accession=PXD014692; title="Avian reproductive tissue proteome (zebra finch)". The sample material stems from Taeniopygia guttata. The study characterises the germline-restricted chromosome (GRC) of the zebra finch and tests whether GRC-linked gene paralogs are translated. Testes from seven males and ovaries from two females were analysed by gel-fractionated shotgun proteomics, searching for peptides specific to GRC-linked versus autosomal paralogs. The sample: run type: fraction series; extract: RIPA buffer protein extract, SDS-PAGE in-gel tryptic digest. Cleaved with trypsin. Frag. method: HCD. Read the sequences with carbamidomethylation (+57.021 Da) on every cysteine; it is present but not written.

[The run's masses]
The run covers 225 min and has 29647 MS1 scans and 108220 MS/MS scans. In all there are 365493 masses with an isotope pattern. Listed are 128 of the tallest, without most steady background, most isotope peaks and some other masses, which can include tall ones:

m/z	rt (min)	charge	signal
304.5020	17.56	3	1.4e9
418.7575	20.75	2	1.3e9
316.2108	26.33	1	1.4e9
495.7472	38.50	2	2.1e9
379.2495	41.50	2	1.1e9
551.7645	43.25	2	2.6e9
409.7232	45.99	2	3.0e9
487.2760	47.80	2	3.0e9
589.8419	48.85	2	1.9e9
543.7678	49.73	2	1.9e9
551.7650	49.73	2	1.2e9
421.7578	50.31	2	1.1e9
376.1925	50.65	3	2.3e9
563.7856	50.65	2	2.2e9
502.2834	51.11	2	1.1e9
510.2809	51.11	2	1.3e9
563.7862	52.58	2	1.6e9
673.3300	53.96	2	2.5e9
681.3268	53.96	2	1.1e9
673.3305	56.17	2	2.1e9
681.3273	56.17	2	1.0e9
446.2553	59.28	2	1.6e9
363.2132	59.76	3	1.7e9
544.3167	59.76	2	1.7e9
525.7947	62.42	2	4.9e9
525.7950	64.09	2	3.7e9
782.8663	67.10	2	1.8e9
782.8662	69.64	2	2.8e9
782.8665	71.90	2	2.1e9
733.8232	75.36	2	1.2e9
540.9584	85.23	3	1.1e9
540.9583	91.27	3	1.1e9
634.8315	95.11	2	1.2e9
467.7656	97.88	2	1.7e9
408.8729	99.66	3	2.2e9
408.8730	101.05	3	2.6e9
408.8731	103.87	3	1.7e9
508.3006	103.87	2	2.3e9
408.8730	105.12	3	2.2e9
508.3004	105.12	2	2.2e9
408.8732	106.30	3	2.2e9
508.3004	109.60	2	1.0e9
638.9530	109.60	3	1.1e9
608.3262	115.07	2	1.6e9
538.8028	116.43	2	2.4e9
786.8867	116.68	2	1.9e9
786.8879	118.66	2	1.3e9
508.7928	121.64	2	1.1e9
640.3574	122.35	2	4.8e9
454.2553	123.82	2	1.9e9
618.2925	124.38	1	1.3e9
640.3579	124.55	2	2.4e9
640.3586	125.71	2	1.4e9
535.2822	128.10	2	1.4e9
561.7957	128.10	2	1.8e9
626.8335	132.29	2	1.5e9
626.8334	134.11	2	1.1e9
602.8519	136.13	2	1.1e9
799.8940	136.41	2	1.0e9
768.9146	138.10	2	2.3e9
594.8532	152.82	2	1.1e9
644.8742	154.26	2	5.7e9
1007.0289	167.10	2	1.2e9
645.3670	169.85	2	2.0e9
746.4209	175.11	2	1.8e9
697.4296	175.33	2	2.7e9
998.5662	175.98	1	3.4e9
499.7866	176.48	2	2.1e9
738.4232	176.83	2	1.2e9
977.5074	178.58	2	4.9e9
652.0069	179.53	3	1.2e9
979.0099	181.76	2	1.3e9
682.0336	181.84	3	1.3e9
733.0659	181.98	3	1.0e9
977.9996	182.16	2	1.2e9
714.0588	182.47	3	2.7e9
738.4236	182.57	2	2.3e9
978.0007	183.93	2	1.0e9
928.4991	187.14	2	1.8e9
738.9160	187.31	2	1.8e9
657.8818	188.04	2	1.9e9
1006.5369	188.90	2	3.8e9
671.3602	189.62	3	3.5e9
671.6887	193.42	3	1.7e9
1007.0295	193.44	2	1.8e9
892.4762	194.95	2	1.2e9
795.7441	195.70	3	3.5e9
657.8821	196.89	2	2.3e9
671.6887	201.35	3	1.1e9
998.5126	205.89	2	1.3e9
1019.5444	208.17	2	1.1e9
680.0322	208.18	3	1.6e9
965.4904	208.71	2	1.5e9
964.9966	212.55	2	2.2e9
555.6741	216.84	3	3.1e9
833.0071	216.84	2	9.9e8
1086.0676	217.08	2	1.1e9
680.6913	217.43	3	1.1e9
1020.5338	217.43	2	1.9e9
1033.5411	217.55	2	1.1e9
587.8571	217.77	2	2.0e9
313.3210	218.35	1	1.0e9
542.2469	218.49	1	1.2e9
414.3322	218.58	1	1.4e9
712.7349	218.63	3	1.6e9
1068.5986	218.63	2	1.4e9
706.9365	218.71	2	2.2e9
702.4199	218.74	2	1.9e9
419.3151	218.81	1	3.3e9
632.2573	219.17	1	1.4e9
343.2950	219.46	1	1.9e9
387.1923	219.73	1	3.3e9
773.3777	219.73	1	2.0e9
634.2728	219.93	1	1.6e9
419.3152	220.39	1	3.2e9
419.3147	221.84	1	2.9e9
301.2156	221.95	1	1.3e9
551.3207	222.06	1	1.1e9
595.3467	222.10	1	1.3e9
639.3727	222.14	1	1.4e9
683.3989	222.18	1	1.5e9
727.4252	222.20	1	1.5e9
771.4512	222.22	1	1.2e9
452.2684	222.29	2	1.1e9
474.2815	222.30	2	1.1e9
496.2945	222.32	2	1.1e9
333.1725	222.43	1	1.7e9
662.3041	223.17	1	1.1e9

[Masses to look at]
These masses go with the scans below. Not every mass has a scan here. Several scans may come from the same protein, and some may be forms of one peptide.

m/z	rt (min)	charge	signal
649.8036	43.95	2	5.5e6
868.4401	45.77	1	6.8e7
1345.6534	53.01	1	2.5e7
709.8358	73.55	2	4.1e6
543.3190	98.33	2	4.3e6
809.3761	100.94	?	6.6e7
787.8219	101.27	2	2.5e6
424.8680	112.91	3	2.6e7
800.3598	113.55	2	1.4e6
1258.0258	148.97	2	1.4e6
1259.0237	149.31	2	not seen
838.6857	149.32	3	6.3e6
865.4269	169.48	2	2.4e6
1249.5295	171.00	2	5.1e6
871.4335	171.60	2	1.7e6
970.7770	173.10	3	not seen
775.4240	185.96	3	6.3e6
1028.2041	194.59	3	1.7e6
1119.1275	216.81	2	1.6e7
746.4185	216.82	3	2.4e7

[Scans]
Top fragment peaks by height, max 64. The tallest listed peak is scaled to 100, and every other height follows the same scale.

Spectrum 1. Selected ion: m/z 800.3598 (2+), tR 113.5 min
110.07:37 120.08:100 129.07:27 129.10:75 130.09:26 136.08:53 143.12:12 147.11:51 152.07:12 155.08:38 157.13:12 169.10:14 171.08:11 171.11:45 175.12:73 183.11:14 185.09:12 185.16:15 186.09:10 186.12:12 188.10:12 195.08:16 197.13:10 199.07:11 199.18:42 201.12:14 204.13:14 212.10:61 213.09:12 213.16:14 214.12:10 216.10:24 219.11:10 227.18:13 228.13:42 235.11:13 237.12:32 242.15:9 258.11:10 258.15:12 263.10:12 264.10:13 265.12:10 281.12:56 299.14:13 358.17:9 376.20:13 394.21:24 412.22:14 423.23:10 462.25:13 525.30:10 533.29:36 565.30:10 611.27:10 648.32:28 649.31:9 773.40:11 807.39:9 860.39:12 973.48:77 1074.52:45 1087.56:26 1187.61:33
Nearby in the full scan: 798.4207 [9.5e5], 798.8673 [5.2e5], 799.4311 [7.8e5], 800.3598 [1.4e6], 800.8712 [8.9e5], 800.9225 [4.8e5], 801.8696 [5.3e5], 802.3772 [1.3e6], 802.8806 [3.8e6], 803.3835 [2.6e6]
Marked peaks: none made
Peptide call: unknown

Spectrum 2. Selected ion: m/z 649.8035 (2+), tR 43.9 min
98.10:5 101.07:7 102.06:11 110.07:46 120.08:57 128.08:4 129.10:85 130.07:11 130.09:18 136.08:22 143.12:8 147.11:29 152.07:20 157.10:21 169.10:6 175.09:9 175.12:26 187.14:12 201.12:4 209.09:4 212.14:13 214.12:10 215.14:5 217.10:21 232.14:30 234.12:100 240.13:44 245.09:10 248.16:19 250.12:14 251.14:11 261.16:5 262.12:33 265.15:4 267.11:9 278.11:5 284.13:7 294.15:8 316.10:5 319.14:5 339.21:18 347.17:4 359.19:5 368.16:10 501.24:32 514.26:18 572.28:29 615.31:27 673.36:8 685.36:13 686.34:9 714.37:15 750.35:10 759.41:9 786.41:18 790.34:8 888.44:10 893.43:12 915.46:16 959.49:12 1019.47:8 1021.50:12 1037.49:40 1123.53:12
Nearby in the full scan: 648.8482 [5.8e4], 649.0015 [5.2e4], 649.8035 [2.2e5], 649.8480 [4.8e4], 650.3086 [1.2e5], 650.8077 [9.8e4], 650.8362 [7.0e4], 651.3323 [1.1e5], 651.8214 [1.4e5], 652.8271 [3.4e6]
Marked peaks: none made
Peptide call: no peptide assigned

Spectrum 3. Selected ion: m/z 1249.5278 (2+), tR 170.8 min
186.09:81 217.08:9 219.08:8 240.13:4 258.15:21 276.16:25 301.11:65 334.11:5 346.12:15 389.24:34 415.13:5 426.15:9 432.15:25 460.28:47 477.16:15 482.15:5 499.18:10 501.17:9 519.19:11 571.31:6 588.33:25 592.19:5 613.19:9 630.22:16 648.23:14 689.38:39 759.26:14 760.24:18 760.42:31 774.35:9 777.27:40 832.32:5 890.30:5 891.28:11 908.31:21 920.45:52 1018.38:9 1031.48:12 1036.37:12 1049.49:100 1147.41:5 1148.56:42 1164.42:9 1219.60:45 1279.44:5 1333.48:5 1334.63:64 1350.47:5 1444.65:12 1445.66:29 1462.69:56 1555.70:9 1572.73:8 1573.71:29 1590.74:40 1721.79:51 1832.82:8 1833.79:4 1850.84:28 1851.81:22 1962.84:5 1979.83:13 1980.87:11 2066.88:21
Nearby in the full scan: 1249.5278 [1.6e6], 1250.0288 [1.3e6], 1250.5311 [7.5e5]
Marked peaks: 276.16 is y2, 389.24 is y3, 460.28 is y4, 588.33 is y5, 689.38 is y6, 760.42 is y7, 920.45 is y8, 1049.49 is y9, 1148.56 is y10, 1219.60 is y11, 1334.63 is y12, 1462.69 is y13, 1590.74 is y14, 1721.79 is y15, 1850.84 is y16, 2066.88 is y18, 186.09 is b2, 301.11 is b3, 432.15 is b4, 519.19 is b5, 648.23 is b6, 777.27 is b7, 908.31 is b8, 1036.37 is b9, 1164.42 is b10, 1279.44 is b11, 258.15 is y2-H2O, 571.31 is y5-NH3, 1031.48 is y9-H2O, 1445.66 is y13-NH3, 1572.73 is y14-H2O, 1573.71 is y14-NH3, 1832.82 is y16-H2O, 1833.79 is y16-NH3, 1962.84 is y17-NH3, 415.13 is b4-NH3, 501.17 is b5-H2O, 630.22 is b6-H2O, 759.26 is b7-H2O, 760.24 is b7-NH3, 890.30 is b8-H2O, 891.28 is b8-NH3, 1147.41 is b10-NH3, 1333.48 is b12-NH3, 217.08 is int. SE, 219.08 is int. MS, 334.11 is int. DMS, 346.12 is int. SEE, 477.16 is int. MSEE
Peptide call: NADMSEEMQQDAVECATQALEK
P(correct): 0.99
Source protein: Dynein light chain LC8-type 1 (DYNLL1, A0A674H7B2)

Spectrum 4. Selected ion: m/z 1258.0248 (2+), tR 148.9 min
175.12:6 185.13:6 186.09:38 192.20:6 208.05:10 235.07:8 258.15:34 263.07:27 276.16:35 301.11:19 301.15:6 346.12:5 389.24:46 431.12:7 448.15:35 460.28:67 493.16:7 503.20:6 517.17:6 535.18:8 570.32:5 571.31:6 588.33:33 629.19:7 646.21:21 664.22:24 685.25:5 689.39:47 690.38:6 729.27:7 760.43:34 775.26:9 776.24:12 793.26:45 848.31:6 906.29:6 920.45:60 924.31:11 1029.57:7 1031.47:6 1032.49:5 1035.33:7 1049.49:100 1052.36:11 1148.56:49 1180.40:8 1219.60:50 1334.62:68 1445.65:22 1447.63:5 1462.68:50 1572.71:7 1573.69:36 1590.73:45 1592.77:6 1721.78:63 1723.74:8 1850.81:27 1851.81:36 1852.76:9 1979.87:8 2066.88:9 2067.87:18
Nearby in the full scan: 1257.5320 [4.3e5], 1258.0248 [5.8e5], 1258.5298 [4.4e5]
Marked peaks: 276.16 is y2, 389.24 is y3, 460.28 is y4, 588.33 is y5, 689.39 is y6, 760.43 is y7, 920.45 is y8, 1049.49 is y9, 1148.56 is y10, 1219.60 is y11, 1334.62 is y12, 1462.68 is y13, 1590.73 is y14, 1721.78 is y15, 1850.81 is y16, 1979.87 is y17, 2066.88 is y18, 186.09 is b2, 301.11 is b3, 448.15 is b4, 535.18 is b5, 664.22 is b6, 793.26 is b7, 924.31 is b8, 1052.36 is b9, 258.15 is y2-H2O, 570.32 is y5-H2O, 571.31 is y5-NH3, 1031.47 is y9-H2O, 1445.65 is y13-NH3, 431.12 is b4-NH3, 517.17 is b5-H2O, 646.21 is b6-H2O, 729.27 is b7-CH4SO, 775.26 is b7-H2O, 776.24 is b7-NH3, 906.29 is b8-H2O, 1035.33 is b9-NH3, 185.13 is int. AL, 235.07 is int. M[Oxidation]S, 263.07 is int. DM[Oxidation], 301.15 is int. ATQ, 346.12 is int. SEE, 493.16 is int. M[Oxidation]SEE, 1851.81 is y16+i, 2067.87 is y18+i
Peptide call: NADM[Oxidation]SEEMQQDAVECATQALEK selected as M+1
P(correct): 0.99
Source protein: Dynein light chain LC8-type 1 (DYNLL1, A0A674H7B2)

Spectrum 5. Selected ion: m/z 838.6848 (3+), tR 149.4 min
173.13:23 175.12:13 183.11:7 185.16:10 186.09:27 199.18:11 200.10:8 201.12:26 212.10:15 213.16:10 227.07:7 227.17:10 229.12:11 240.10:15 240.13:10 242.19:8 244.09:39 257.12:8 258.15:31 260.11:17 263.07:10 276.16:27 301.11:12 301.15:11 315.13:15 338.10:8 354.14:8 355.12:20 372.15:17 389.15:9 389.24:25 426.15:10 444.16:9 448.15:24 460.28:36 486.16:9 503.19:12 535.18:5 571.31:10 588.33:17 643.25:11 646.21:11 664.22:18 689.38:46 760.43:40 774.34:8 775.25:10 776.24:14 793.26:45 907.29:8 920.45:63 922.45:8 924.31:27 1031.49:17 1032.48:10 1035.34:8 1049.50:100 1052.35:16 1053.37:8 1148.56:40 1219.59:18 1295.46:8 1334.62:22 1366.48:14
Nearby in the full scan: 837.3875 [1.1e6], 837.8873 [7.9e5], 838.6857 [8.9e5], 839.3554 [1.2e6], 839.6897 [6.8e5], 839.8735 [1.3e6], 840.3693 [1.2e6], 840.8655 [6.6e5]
Compared with scan 3, the neutral mass is about 15.99 Da heavier. Recurring here: that scan's y5, y6, y7, y8, y9, y10, y11 and y12. Moved by the same mass: scan 3's b4 to 448.15, b5 to 535.18, b6 to 664.22, b7 to 793.26, b8 to 924.31.
Marked peaks: 276.16 is y2, 389.24 is y3, 460.28 is y4, 588.33 is y5, 689.38 is y6, 760.43 is y7, 920.45 is y8, 1049.50 is y9, 1148.56 is y10, 1219.59 is y11, 1334.62 is y12, 186.09 is b2, 301.11 is b3, 448.15 is b4, 535.18 is b5, 664.22 is b6, 793.26 is b7, 924.31 is b8, 1052.35 is b9, 1295.46 is b11, 1366.48 is b12, 258.15 is y2-H2O, 571.31 is y5-NH3, 1031.49 is y9-H2O, 1032.48 is y9-NH3, 646.21 is b6-H2O, 775.25 is b7-H2O, 776.24 is b7-NH3, 907.29 is b8-NH3, 1035.34 is b9-NH3, 200.10 is int. QA, 201.12 is int. VE-CO, 229.12 is int. VE, 244.09 is int. QD, 257.12 is int. QQ, 260.11 is int. MQ, 263.07 is int. DM[Oxidation], 301.15 is int. ATQ, 372.15 is int. QQD, 389.15 is int. EMQ, 503.19 is int. MQQD
Peptide call: NADM[Oxidation]SEEMQQDAVECATQALEK
P(correct): 0.99
Source protein: Dynein light chain LC8-type 1 (DYNLL1, A0A674H7B2)

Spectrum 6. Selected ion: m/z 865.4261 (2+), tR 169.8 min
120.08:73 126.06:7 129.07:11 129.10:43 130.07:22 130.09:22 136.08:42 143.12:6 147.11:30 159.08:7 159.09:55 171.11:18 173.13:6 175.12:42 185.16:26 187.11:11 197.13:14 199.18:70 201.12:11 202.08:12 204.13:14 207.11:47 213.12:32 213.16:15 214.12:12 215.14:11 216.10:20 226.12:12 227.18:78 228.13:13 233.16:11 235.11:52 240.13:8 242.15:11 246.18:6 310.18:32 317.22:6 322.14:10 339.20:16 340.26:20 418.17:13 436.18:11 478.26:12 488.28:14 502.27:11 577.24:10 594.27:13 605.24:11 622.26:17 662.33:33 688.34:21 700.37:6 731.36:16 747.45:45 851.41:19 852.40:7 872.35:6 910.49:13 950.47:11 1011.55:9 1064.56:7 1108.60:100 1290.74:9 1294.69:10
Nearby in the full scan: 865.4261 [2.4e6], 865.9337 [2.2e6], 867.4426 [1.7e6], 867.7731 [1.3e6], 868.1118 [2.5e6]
Marked peaks: 147.11 is y1, 246.18 is y2, 747.45 is y6, 1011.55 is y8, 1108.60 is y9, 1294.69 is y10, 235.11 is b2, 322.14 is b3, 436.18 is b4, 622.26 is b5, 129.10 is y1-H2O, 130.09 is y1-NH3, 418.17 is b4-H2O, 605.24 is b5-NH3, 207.11 is a2, 594.27 is a5, 202.08 is int. SN, 226.12 is int. PQ, 242.15 is int. QL, 339.20 is int. PQL, 502.27 is int. YPQL, 700.37 is int. PTYPQL, 120.08 is immonium F, 136.08 is immonium Y, 159.09 is immonium W
Peptide call: SFSNWPTYPQLYVK
P(correct): 0.90
Source protein: Glutaredoxin 3 (GLRX3, A0A674GT21)

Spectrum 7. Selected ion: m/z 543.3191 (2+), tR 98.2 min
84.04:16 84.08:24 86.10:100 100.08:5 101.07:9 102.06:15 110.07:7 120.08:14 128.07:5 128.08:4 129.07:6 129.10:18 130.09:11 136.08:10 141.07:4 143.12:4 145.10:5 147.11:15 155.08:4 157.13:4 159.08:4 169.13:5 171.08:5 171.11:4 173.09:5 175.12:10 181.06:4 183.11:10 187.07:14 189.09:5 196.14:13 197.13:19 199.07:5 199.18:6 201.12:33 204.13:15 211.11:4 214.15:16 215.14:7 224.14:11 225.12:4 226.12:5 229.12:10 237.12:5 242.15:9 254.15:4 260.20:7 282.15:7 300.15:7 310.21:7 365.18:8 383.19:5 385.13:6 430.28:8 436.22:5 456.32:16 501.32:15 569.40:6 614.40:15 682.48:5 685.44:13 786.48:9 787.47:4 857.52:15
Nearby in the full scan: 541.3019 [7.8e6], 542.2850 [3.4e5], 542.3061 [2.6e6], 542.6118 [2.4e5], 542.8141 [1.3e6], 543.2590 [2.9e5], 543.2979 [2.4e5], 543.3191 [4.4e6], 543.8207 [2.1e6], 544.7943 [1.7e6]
Marked peaks: 147.11 is y1, 260.20 is y2, 456.32 is y4, 569.40 is y5, 682.48 is y6, 129.10 is y1-H2O, 130.09 is y1-NH3, 199.07 is b2-H2O, 385.13 is b4-H2O, 102.06 is a1, 189.09 is a2, 300.15 is int. GEL, 310.21 is int. LPV, 84.04 is immonium E-H2O, 84.08 is immonium K-NH3, 86.10 is immonium L/I
Peptide call: ESGELLPVLK selected as M+1
P(correct): 0.90
Source protein: Glutaredoxin 3 (GLRX3, A0A674GT21)

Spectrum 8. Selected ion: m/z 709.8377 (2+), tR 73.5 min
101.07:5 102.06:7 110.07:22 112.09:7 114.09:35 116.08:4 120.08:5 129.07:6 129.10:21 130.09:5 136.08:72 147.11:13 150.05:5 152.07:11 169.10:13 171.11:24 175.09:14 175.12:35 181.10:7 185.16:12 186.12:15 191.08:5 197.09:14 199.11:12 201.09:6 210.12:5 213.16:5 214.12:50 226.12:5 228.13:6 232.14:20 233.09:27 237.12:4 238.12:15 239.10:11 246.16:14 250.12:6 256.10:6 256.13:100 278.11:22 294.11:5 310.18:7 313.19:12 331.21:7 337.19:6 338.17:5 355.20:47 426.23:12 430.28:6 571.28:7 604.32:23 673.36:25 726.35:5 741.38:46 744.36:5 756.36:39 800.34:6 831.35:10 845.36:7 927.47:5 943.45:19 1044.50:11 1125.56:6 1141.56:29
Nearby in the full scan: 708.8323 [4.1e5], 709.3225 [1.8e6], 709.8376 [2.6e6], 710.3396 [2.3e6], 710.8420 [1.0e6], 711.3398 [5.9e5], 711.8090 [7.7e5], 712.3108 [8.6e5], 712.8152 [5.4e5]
Marked peaks: 175.12 is y1, 232.14 is y2, 331.21 is y3, 604.32 is y5, 741.38 is y6, 943.45 is y7, 1044.50 is y8, 1141.56 is y9, 571.28 is y9(2+), 278.11 is b2, 250.12 is a2, 110.07 is immonium H, 112.09 is immonium R-NH3, 136.08 is immonium Y
Peptide call: YNPTW[Oxidation]HCIVGR
P(correct): 0.75
Alternatives: other (confidence 0.25)
Source protein: Dynein light chain LC8-type 1 (DYNLL1, A0A674H7B2), if the peptide is right

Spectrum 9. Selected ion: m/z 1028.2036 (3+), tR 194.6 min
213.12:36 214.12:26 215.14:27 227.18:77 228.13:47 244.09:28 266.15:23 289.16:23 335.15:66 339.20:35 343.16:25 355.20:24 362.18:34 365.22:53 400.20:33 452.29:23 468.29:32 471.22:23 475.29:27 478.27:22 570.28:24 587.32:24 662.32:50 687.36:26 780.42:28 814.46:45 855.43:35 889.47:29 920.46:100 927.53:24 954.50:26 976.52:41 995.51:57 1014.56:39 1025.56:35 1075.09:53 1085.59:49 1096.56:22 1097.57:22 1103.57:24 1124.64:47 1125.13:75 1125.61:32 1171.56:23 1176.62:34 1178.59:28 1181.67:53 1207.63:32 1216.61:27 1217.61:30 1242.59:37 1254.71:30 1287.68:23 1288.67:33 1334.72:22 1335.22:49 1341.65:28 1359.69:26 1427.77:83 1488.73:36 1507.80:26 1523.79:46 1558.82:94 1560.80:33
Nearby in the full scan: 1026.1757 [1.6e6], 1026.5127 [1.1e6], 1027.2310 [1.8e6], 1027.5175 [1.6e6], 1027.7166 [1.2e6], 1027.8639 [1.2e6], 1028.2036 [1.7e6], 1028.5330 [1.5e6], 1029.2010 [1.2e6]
Marked peaks: 335.15 is y2, 920.46 is y7, 1176.62 is y9, 1558.82 is y12, 1085.59 is y17(2+), 471.22 is b5, 570.28 is b6, 855.43 is b9, 1523.79 is b15
Peptide call: GVQDAVVGEGTHFLIPWVQKPIIFDCR selected as M+1
P(correct): 0.90
Source protein: Prohibitin 1 (PHB1, A0A674H2I7)

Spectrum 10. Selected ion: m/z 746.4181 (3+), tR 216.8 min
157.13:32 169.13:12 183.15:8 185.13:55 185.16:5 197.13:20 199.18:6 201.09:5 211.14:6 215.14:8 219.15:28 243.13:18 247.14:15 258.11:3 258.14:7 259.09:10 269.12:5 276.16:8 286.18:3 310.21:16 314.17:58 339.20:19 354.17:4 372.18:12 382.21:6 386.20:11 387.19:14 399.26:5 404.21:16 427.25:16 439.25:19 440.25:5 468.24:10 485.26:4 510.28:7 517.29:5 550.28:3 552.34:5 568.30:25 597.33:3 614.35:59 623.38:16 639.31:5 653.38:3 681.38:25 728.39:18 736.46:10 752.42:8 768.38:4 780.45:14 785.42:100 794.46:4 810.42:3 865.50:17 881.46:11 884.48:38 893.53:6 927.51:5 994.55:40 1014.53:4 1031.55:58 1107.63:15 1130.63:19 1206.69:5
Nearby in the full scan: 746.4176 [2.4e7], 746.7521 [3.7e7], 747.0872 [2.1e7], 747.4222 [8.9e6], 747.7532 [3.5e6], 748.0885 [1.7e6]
Marked peaks: 276.16 is y2, 404.21 is y3, 517.29 is y4, 614.35 is y5, 728.39 is y6, 785.42 is y7, 884.48 is y8, 1031.55 is y9, 1130.63 is y10, 185.13 is b2, 314.17 is b3, 427.25 is b4, 623.38 is b6, 736.46 is b7, 865.50 is b8, 994.55 is b9, 1107.63 is b10, 1206.69 is b11, 258.14 is y2-H2O, 386.20 is y3-H2O, 387.19 is y3-NH3, 597.33 is y5-NH3, 768.38 is y7-NH3, 1014.53 is y9-NH3, 157.13 is a2, 286.18 is a3, 399.26 is a4, 169.13 is int. PV-CO, 183.15 is int. LP-CO, 197.13 is int. PV, 201.09 is int. AE, 211.14 is int. LP, 215.14 is int. EL-CO, 219.15 is int. VF-CO, 243.13 is int. EL, 247.14 is int. VF, 259.09 is int. EE, 269.12 is int. GNP, 310.21 is int. LPV, 339.20 is int. PLQ, 354.17 is int. LEE-H2O, 372.18 is int. LEE, 382.21 is int. GNPL, 439.25 is int. ELPV, 468.24 is int. PLQE, 485.26 is int. LEEL, 568.30 is int. PVLEE, 681.38 is int. PVLEEL
Peptide call: LAELPVLEELVFVGNPLQEK
P(correct): 0.99
Source protein: NXF1/2/3/5-like leucine-rich repeat domain-containing protein (H0ZLT5)

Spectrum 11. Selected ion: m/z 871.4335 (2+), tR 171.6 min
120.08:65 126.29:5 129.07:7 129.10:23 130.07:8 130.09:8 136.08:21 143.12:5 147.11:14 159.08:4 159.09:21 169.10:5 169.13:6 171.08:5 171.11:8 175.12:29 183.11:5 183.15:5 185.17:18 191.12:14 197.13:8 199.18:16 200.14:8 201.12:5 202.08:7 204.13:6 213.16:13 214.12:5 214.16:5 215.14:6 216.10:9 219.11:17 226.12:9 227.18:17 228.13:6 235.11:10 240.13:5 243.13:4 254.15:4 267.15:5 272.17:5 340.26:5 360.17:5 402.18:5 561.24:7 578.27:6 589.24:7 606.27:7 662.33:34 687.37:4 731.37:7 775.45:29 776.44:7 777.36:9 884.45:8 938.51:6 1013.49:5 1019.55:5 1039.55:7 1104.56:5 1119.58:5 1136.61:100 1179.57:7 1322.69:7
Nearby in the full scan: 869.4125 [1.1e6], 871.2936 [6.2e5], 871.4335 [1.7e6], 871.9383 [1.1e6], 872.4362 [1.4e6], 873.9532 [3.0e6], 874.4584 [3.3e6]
Marked peaks: 175.12 is y1, 775.45 is y6, 938.51 is y7, 1039.55 is y8, 1136.61 is y9, 1322.69 is y10, 219.11 is b2, 606.27 is b5, 1119.58 is y9-NH3, 402.18 is b4-H2O, 589.24 is b5-NH3, 191.12 is a2, 578.27 is a5, 202.08 is int. SN, 226.12 is int. PQ, 235.11 is int. FS, 120.08 is immonium F, 136.08 is immonium Y, 159.09 is immonium W
Peptide call: AFSNWPTYPQLYVR
P(correct): 0.90
Source protein: Glutaredoxin 3 (GLRX3, A0A674GT21)

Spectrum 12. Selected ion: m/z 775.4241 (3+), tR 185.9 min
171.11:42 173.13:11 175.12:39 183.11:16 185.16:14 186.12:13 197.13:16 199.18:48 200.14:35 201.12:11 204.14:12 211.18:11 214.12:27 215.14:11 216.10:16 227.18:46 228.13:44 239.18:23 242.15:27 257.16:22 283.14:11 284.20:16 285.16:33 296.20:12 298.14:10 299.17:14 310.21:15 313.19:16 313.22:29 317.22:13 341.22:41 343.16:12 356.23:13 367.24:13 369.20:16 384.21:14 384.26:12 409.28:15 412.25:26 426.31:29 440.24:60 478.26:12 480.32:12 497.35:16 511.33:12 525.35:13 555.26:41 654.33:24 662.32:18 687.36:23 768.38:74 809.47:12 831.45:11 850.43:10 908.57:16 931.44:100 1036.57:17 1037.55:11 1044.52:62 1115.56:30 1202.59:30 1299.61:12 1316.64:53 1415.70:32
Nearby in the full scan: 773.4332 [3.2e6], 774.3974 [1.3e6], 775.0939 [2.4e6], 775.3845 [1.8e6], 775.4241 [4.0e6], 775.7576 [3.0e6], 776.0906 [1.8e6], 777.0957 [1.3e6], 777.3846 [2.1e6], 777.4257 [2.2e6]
Marked peaks: 175.12 is y1, 369.20 is y3, 440.24 is y4, 555.26 is y5, 654.33 is y6, 768.38 is y7, 931.44 is y8, 1044.52 is y9, 1115.56 is y10, 1202.59 is y11, 1316.64 is y12, 1415.70 is y13, 850.43 is y17(2+), 171.11 is b2, 284.20 is b3, 341.22 is b4, 908.57 is b11, 1299.61 is y12-NH3, 313.22 is a4, 186.12 is int. VN-CO, 214.12 is int. VN, 228.13 is int. GLG, 242.15 is int. GLA, 285.16 is int. VAGG, 299.17 is int. AVAG, 313.19 is int. VVN, 343.16 is int. VDAG
Peptide call: LGLGLAVAGGVVNSALYNVDAGHR selected as M+1
P(correct): 0.99
Source protein: Prohibitin 1 (PHB1, A0A674H2I7)

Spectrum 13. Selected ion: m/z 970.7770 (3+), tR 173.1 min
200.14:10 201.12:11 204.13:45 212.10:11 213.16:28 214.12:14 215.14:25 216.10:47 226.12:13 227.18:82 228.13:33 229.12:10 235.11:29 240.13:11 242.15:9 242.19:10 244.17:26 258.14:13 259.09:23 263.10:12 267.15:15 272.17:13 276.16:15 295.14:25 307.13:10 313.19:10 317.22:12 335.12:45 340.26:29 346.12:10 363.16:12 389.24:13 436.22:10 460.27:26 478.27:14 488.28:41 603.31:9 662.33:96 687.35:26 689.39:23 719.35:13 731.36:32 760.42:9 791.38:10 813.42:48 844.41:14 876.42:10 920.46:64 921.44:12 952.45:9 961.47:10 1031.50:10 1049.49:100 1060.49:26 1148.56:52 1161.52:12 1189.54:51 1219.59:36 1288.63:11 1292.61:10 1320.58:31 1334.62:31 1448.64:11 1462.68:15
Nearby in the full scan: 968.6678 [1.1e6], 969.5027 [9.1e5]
Against scan 3, this peptide measures about 412.27 Da heavier. Recurring here: that scan's y6, y7, y8, y9, y10, y11, y12 and y13. Moved by the same mass: scan 3's b4 to 844.41 (b8 here), b6 to 1060.49 (b10 here), b7 to 1189.54 (b11 here), b8 to 1320.58 (b12 here), b9 to 1448.64 (b13 here).
Marked peaks: 276.16 is y2, 389.24 is y3, 460.27 is y4, 689.39 is y6, 760.42 is y7, 920.46 is y8, 1049.49 is y9, 1148.56 is y10, 1219.59 is y11, 1334.62 is y12, 1462.68 is y13, 844.41 is b8, 1060.49 is b10, 1189.54 is b11, 1320.58 is b12, 1448.64 is b13, 258.14 is y2-H2O, 313.19 is int. QAL, 346.12 is int. SEE
Peptide call: AVIKN[Deamidated]ADMSEEMQQDAVECATQALEK
P(correct): 0.85
Alternatives: other (confidence 0.15)
Source protein: Dynein light chain LC8-type 1 (DYNLL1, A0A674H7B2)

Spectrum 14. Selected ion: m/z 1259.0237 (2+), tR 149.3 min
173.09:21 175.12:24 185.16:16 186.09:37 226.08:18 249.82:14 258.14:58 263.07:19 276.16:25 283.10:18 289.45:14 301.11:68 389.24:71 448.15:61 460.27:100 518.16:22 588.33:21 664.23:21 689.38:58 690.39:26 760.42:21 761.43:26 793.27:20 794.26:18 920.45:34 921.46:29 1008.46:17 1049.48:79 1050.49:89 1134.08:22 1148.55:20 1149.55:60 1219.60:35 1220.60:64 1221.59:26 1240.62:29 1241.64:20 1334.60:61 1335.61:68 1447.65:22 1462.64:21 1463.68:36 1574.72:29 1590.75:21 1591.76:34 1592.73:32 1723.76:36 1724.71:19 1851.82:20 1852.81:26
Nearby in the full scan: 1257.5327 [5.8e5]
Marked peaks: 276.16 is y2, 389.24 is y3, 460.27 is y4, 588.33 is y5, 689.38 is y6, 760.42 is y7, 920.45 is y8, 1049.48 is y9, 1148.55 is y10, 1219.60 is y11, 1334.60 is y12, 1463.68 is y13, 1851.82 is y16, 186.09 is b2, 301.11 is b3, 448.15 is b4, 664.23 is b6, 793.27 is b7, 258.14 is y2-H2O, 1574.72 is y14-NH3, 283.10 is b3-H2O, 518.16 is b5-NH3, 263.07 is int. DM[Oxidation], 761.43 is y7+i, 1050.49 is y9+i, 1149.55 is y10+i, 1220.60 is y11+i, 1335.61 is y12+i, 1852.81 is y16+i
Peptide call: NADM[Oxidation]SEEMQQ[Deamidated]DAVECATQALEK selected as M+2
P(correct): 0.65
Alternatives: NADM[Oxidation]SEEMQQDAVECATQALEK selected as M+3 (confidence 0.20); other (confidence 0.15)
The extra dalton could be deamidation or an isotope peak.
Source protein: Dynein light chain LC8-type 1 (DYNLL1, A0A674H7B2)

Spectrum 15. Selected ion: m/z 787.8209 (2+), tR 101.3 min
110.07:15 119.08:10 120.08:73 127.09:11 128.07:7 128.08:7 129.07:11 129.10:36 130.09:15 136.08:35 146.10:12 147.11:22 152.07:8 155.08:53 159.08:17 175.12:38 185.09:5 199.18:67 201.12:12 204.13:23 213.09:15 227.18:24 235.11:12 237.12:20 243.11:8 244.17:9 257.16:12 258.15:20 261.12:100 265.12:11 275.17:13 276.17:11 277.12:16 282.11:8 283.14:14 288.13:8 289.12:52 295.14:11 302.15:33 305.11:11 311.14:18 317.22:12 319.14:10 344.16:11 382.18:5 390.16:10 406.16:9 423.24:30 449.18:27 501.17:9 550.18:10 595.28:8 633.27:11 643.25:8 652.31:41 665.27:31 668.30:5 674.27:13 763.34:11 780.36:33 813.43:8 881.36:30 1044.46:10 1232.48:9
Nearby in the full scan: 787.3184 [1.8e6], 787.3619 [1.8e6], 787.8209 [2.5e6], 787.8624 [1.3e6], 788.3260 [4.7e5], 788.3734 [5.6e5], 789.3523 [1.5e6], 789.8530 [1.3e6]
Marked peaks: none made
Peptide call: unknown

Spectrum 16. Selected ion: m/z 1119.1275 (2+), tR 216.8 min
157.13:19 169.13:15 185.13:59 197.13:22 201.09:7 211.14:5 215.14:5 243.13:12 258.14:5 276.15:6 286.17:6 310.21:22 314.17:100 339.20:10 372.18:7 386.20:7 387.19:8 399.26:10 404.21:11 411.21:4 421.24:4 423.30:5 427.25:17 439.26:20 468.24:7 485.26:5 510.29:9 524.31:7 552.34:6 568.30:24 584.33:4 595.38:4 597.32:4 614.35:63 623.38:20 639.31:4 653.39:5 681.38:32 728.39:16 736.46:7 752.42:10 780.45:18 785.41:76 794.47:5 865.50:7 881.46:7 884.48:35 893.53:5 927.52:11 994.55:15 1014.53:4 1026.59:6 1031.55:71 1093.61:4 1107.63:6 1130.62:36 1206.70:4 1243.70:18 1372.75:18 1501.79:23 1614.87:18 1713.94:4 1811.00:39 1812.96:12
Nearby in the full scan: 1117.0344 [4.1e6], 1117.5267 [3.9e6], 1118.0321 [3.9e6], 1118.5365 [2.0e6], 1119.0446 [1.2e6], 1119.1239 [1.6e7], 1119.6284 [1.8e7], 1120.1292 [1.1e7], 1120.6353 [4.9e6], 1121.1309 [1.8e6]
The same neutral mass as scan 10, at another charge and at about the same time. Shared peaks include scan 10's y2, y3, y5, y6, y7, y8, y9 and y10.
Marked peaks: 276.15 is y2, 404.21 is y3, 614.35 is y5, 728.39 is y6, 785.41 is y7, 884.48 is y8, 1031.55 is y9, 1130.62 is y10, 1243.70 is y11, 1372.75 is y12, 1501.79 is y13, 1614.87 is y14, 1713.94 is y15, 1811.00 is y16, 185.13 is b2, 314.17 is b3, 427.25 is b4, 524.31 is b5, 623.38 is b6, 736.46 is b7, 865.50 is b8, 994.55 is b9, 1107.63 is b10, 1206.70 is b11, 258.14 is y2-H2O, 386.20 is y3-H2O, 387.19 is y3-NH3, 597.32 is y5-NH3, 1014.53 is y9-NH3, 157.13 is a2, 286.17 is a3, 399.26 is a4, 595.38 is a6, 169.13 is int. PV-CO, 197.13 is int. PV, 201.09 is int. AE, 211.14 is int. LP, 215.14 is int. EL-CO, 243.13 is int. EL, 310.21 is int. LPV, 339.20 is int. PLQ, 372.18 is int. LEE, 423.30 is int. LPVL, 439.26 is int. ELPV, 468.24 is int. PLQE, 485.26 is int. LEEL, 568.30 is int. PVLEE, 681.38 is int. PVLEEL
Peptide call: LAELPVLEELVFVGNPLQEK
P(correct): 0.99
Source protein: NXF1/2/3/5-like leucine-rich repeat domain-containing protein (H0ZLT5)

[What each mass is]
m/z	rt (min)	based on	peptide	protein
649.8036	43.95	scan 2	unknown	-
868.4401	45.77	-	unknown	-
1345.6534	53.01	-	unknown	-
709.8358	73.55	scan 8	YNPTW[Oxidation]HCIVGR (uncertain)	DYNLL1, if the peptide is right
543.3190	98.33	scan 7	ESGELLPVLK selected as M+1	GLRX3
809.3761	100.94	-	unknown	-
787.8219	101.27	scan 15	unknown	-
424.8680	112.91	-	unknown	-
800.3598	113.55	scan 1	unknown	-
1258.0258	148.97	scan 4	NADM[Oxidation]SEEMQQDAVECATQALEK selected as M+1	DYNLL1
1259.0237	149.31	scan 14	NADM[Oxidation]SEEMQQ[Deamidated]DAVECATQALEK selected as M+2 (uncertain)	DYNLL1
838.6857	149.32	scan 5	NADM[Oxidation]SEEMQQDAVECATQALEK	DYNLL1
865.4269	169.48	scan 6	SFSNWPTYPQLYVK	GLRX3
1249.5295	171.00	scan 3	NADMSEEMQQDAVECATQALEK	DYNLL1
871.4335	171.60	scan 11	AFSNWPTYPQLYVR	GLRX3
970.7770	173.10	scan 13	AVIKN[Deamidated]ADMSEEMQQDAVECATQALEK	DYNLL1
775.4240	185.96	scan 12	LGLGLAVAGGVVNSALYNVDAGHR selected as M+1	PHB1
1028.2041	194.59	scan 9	GVQDAVVGEGTHFLIPWVQKPIIFDCR selected as M+1	PHB1
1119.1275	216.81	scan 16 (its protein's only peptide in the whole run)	LAELPVLEELVFVGNPLQEK	NXF1/2/3/5-like leucine-rich repeat domain-containing protein (H0ZLT5) (rests on one peptide)
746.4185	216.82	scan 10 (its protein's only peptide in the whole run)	LAELPVLEELVFVGNPLQEK	NXF1/2/3/5-like leucine-rich repeat domain-containing protein (H0ZLT5) (rests on one peptide)

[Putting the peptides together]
- Scans 3, 4, 5, 13 and 14: 2 peptides of Dynein light chain LC8-type 1 (DYNLL1, A0A674H7B2). These scans cover residues 105-130 of its 188 residues. Scan 8 may belong here too.
- Scans 6, 7 and 11: 3 peptides of Glutaredoxin 3 (GLRX3, A0A674GT21). These scans cover residues 181-194, 548-561 and 576-585 of its 588 residues.
- Scans 9 and 12: 2 peptides of Prohibitin 1 (PHB1, A0A674H2I7). These scans cover residues 204-227 and 236-262 of its 464 residues.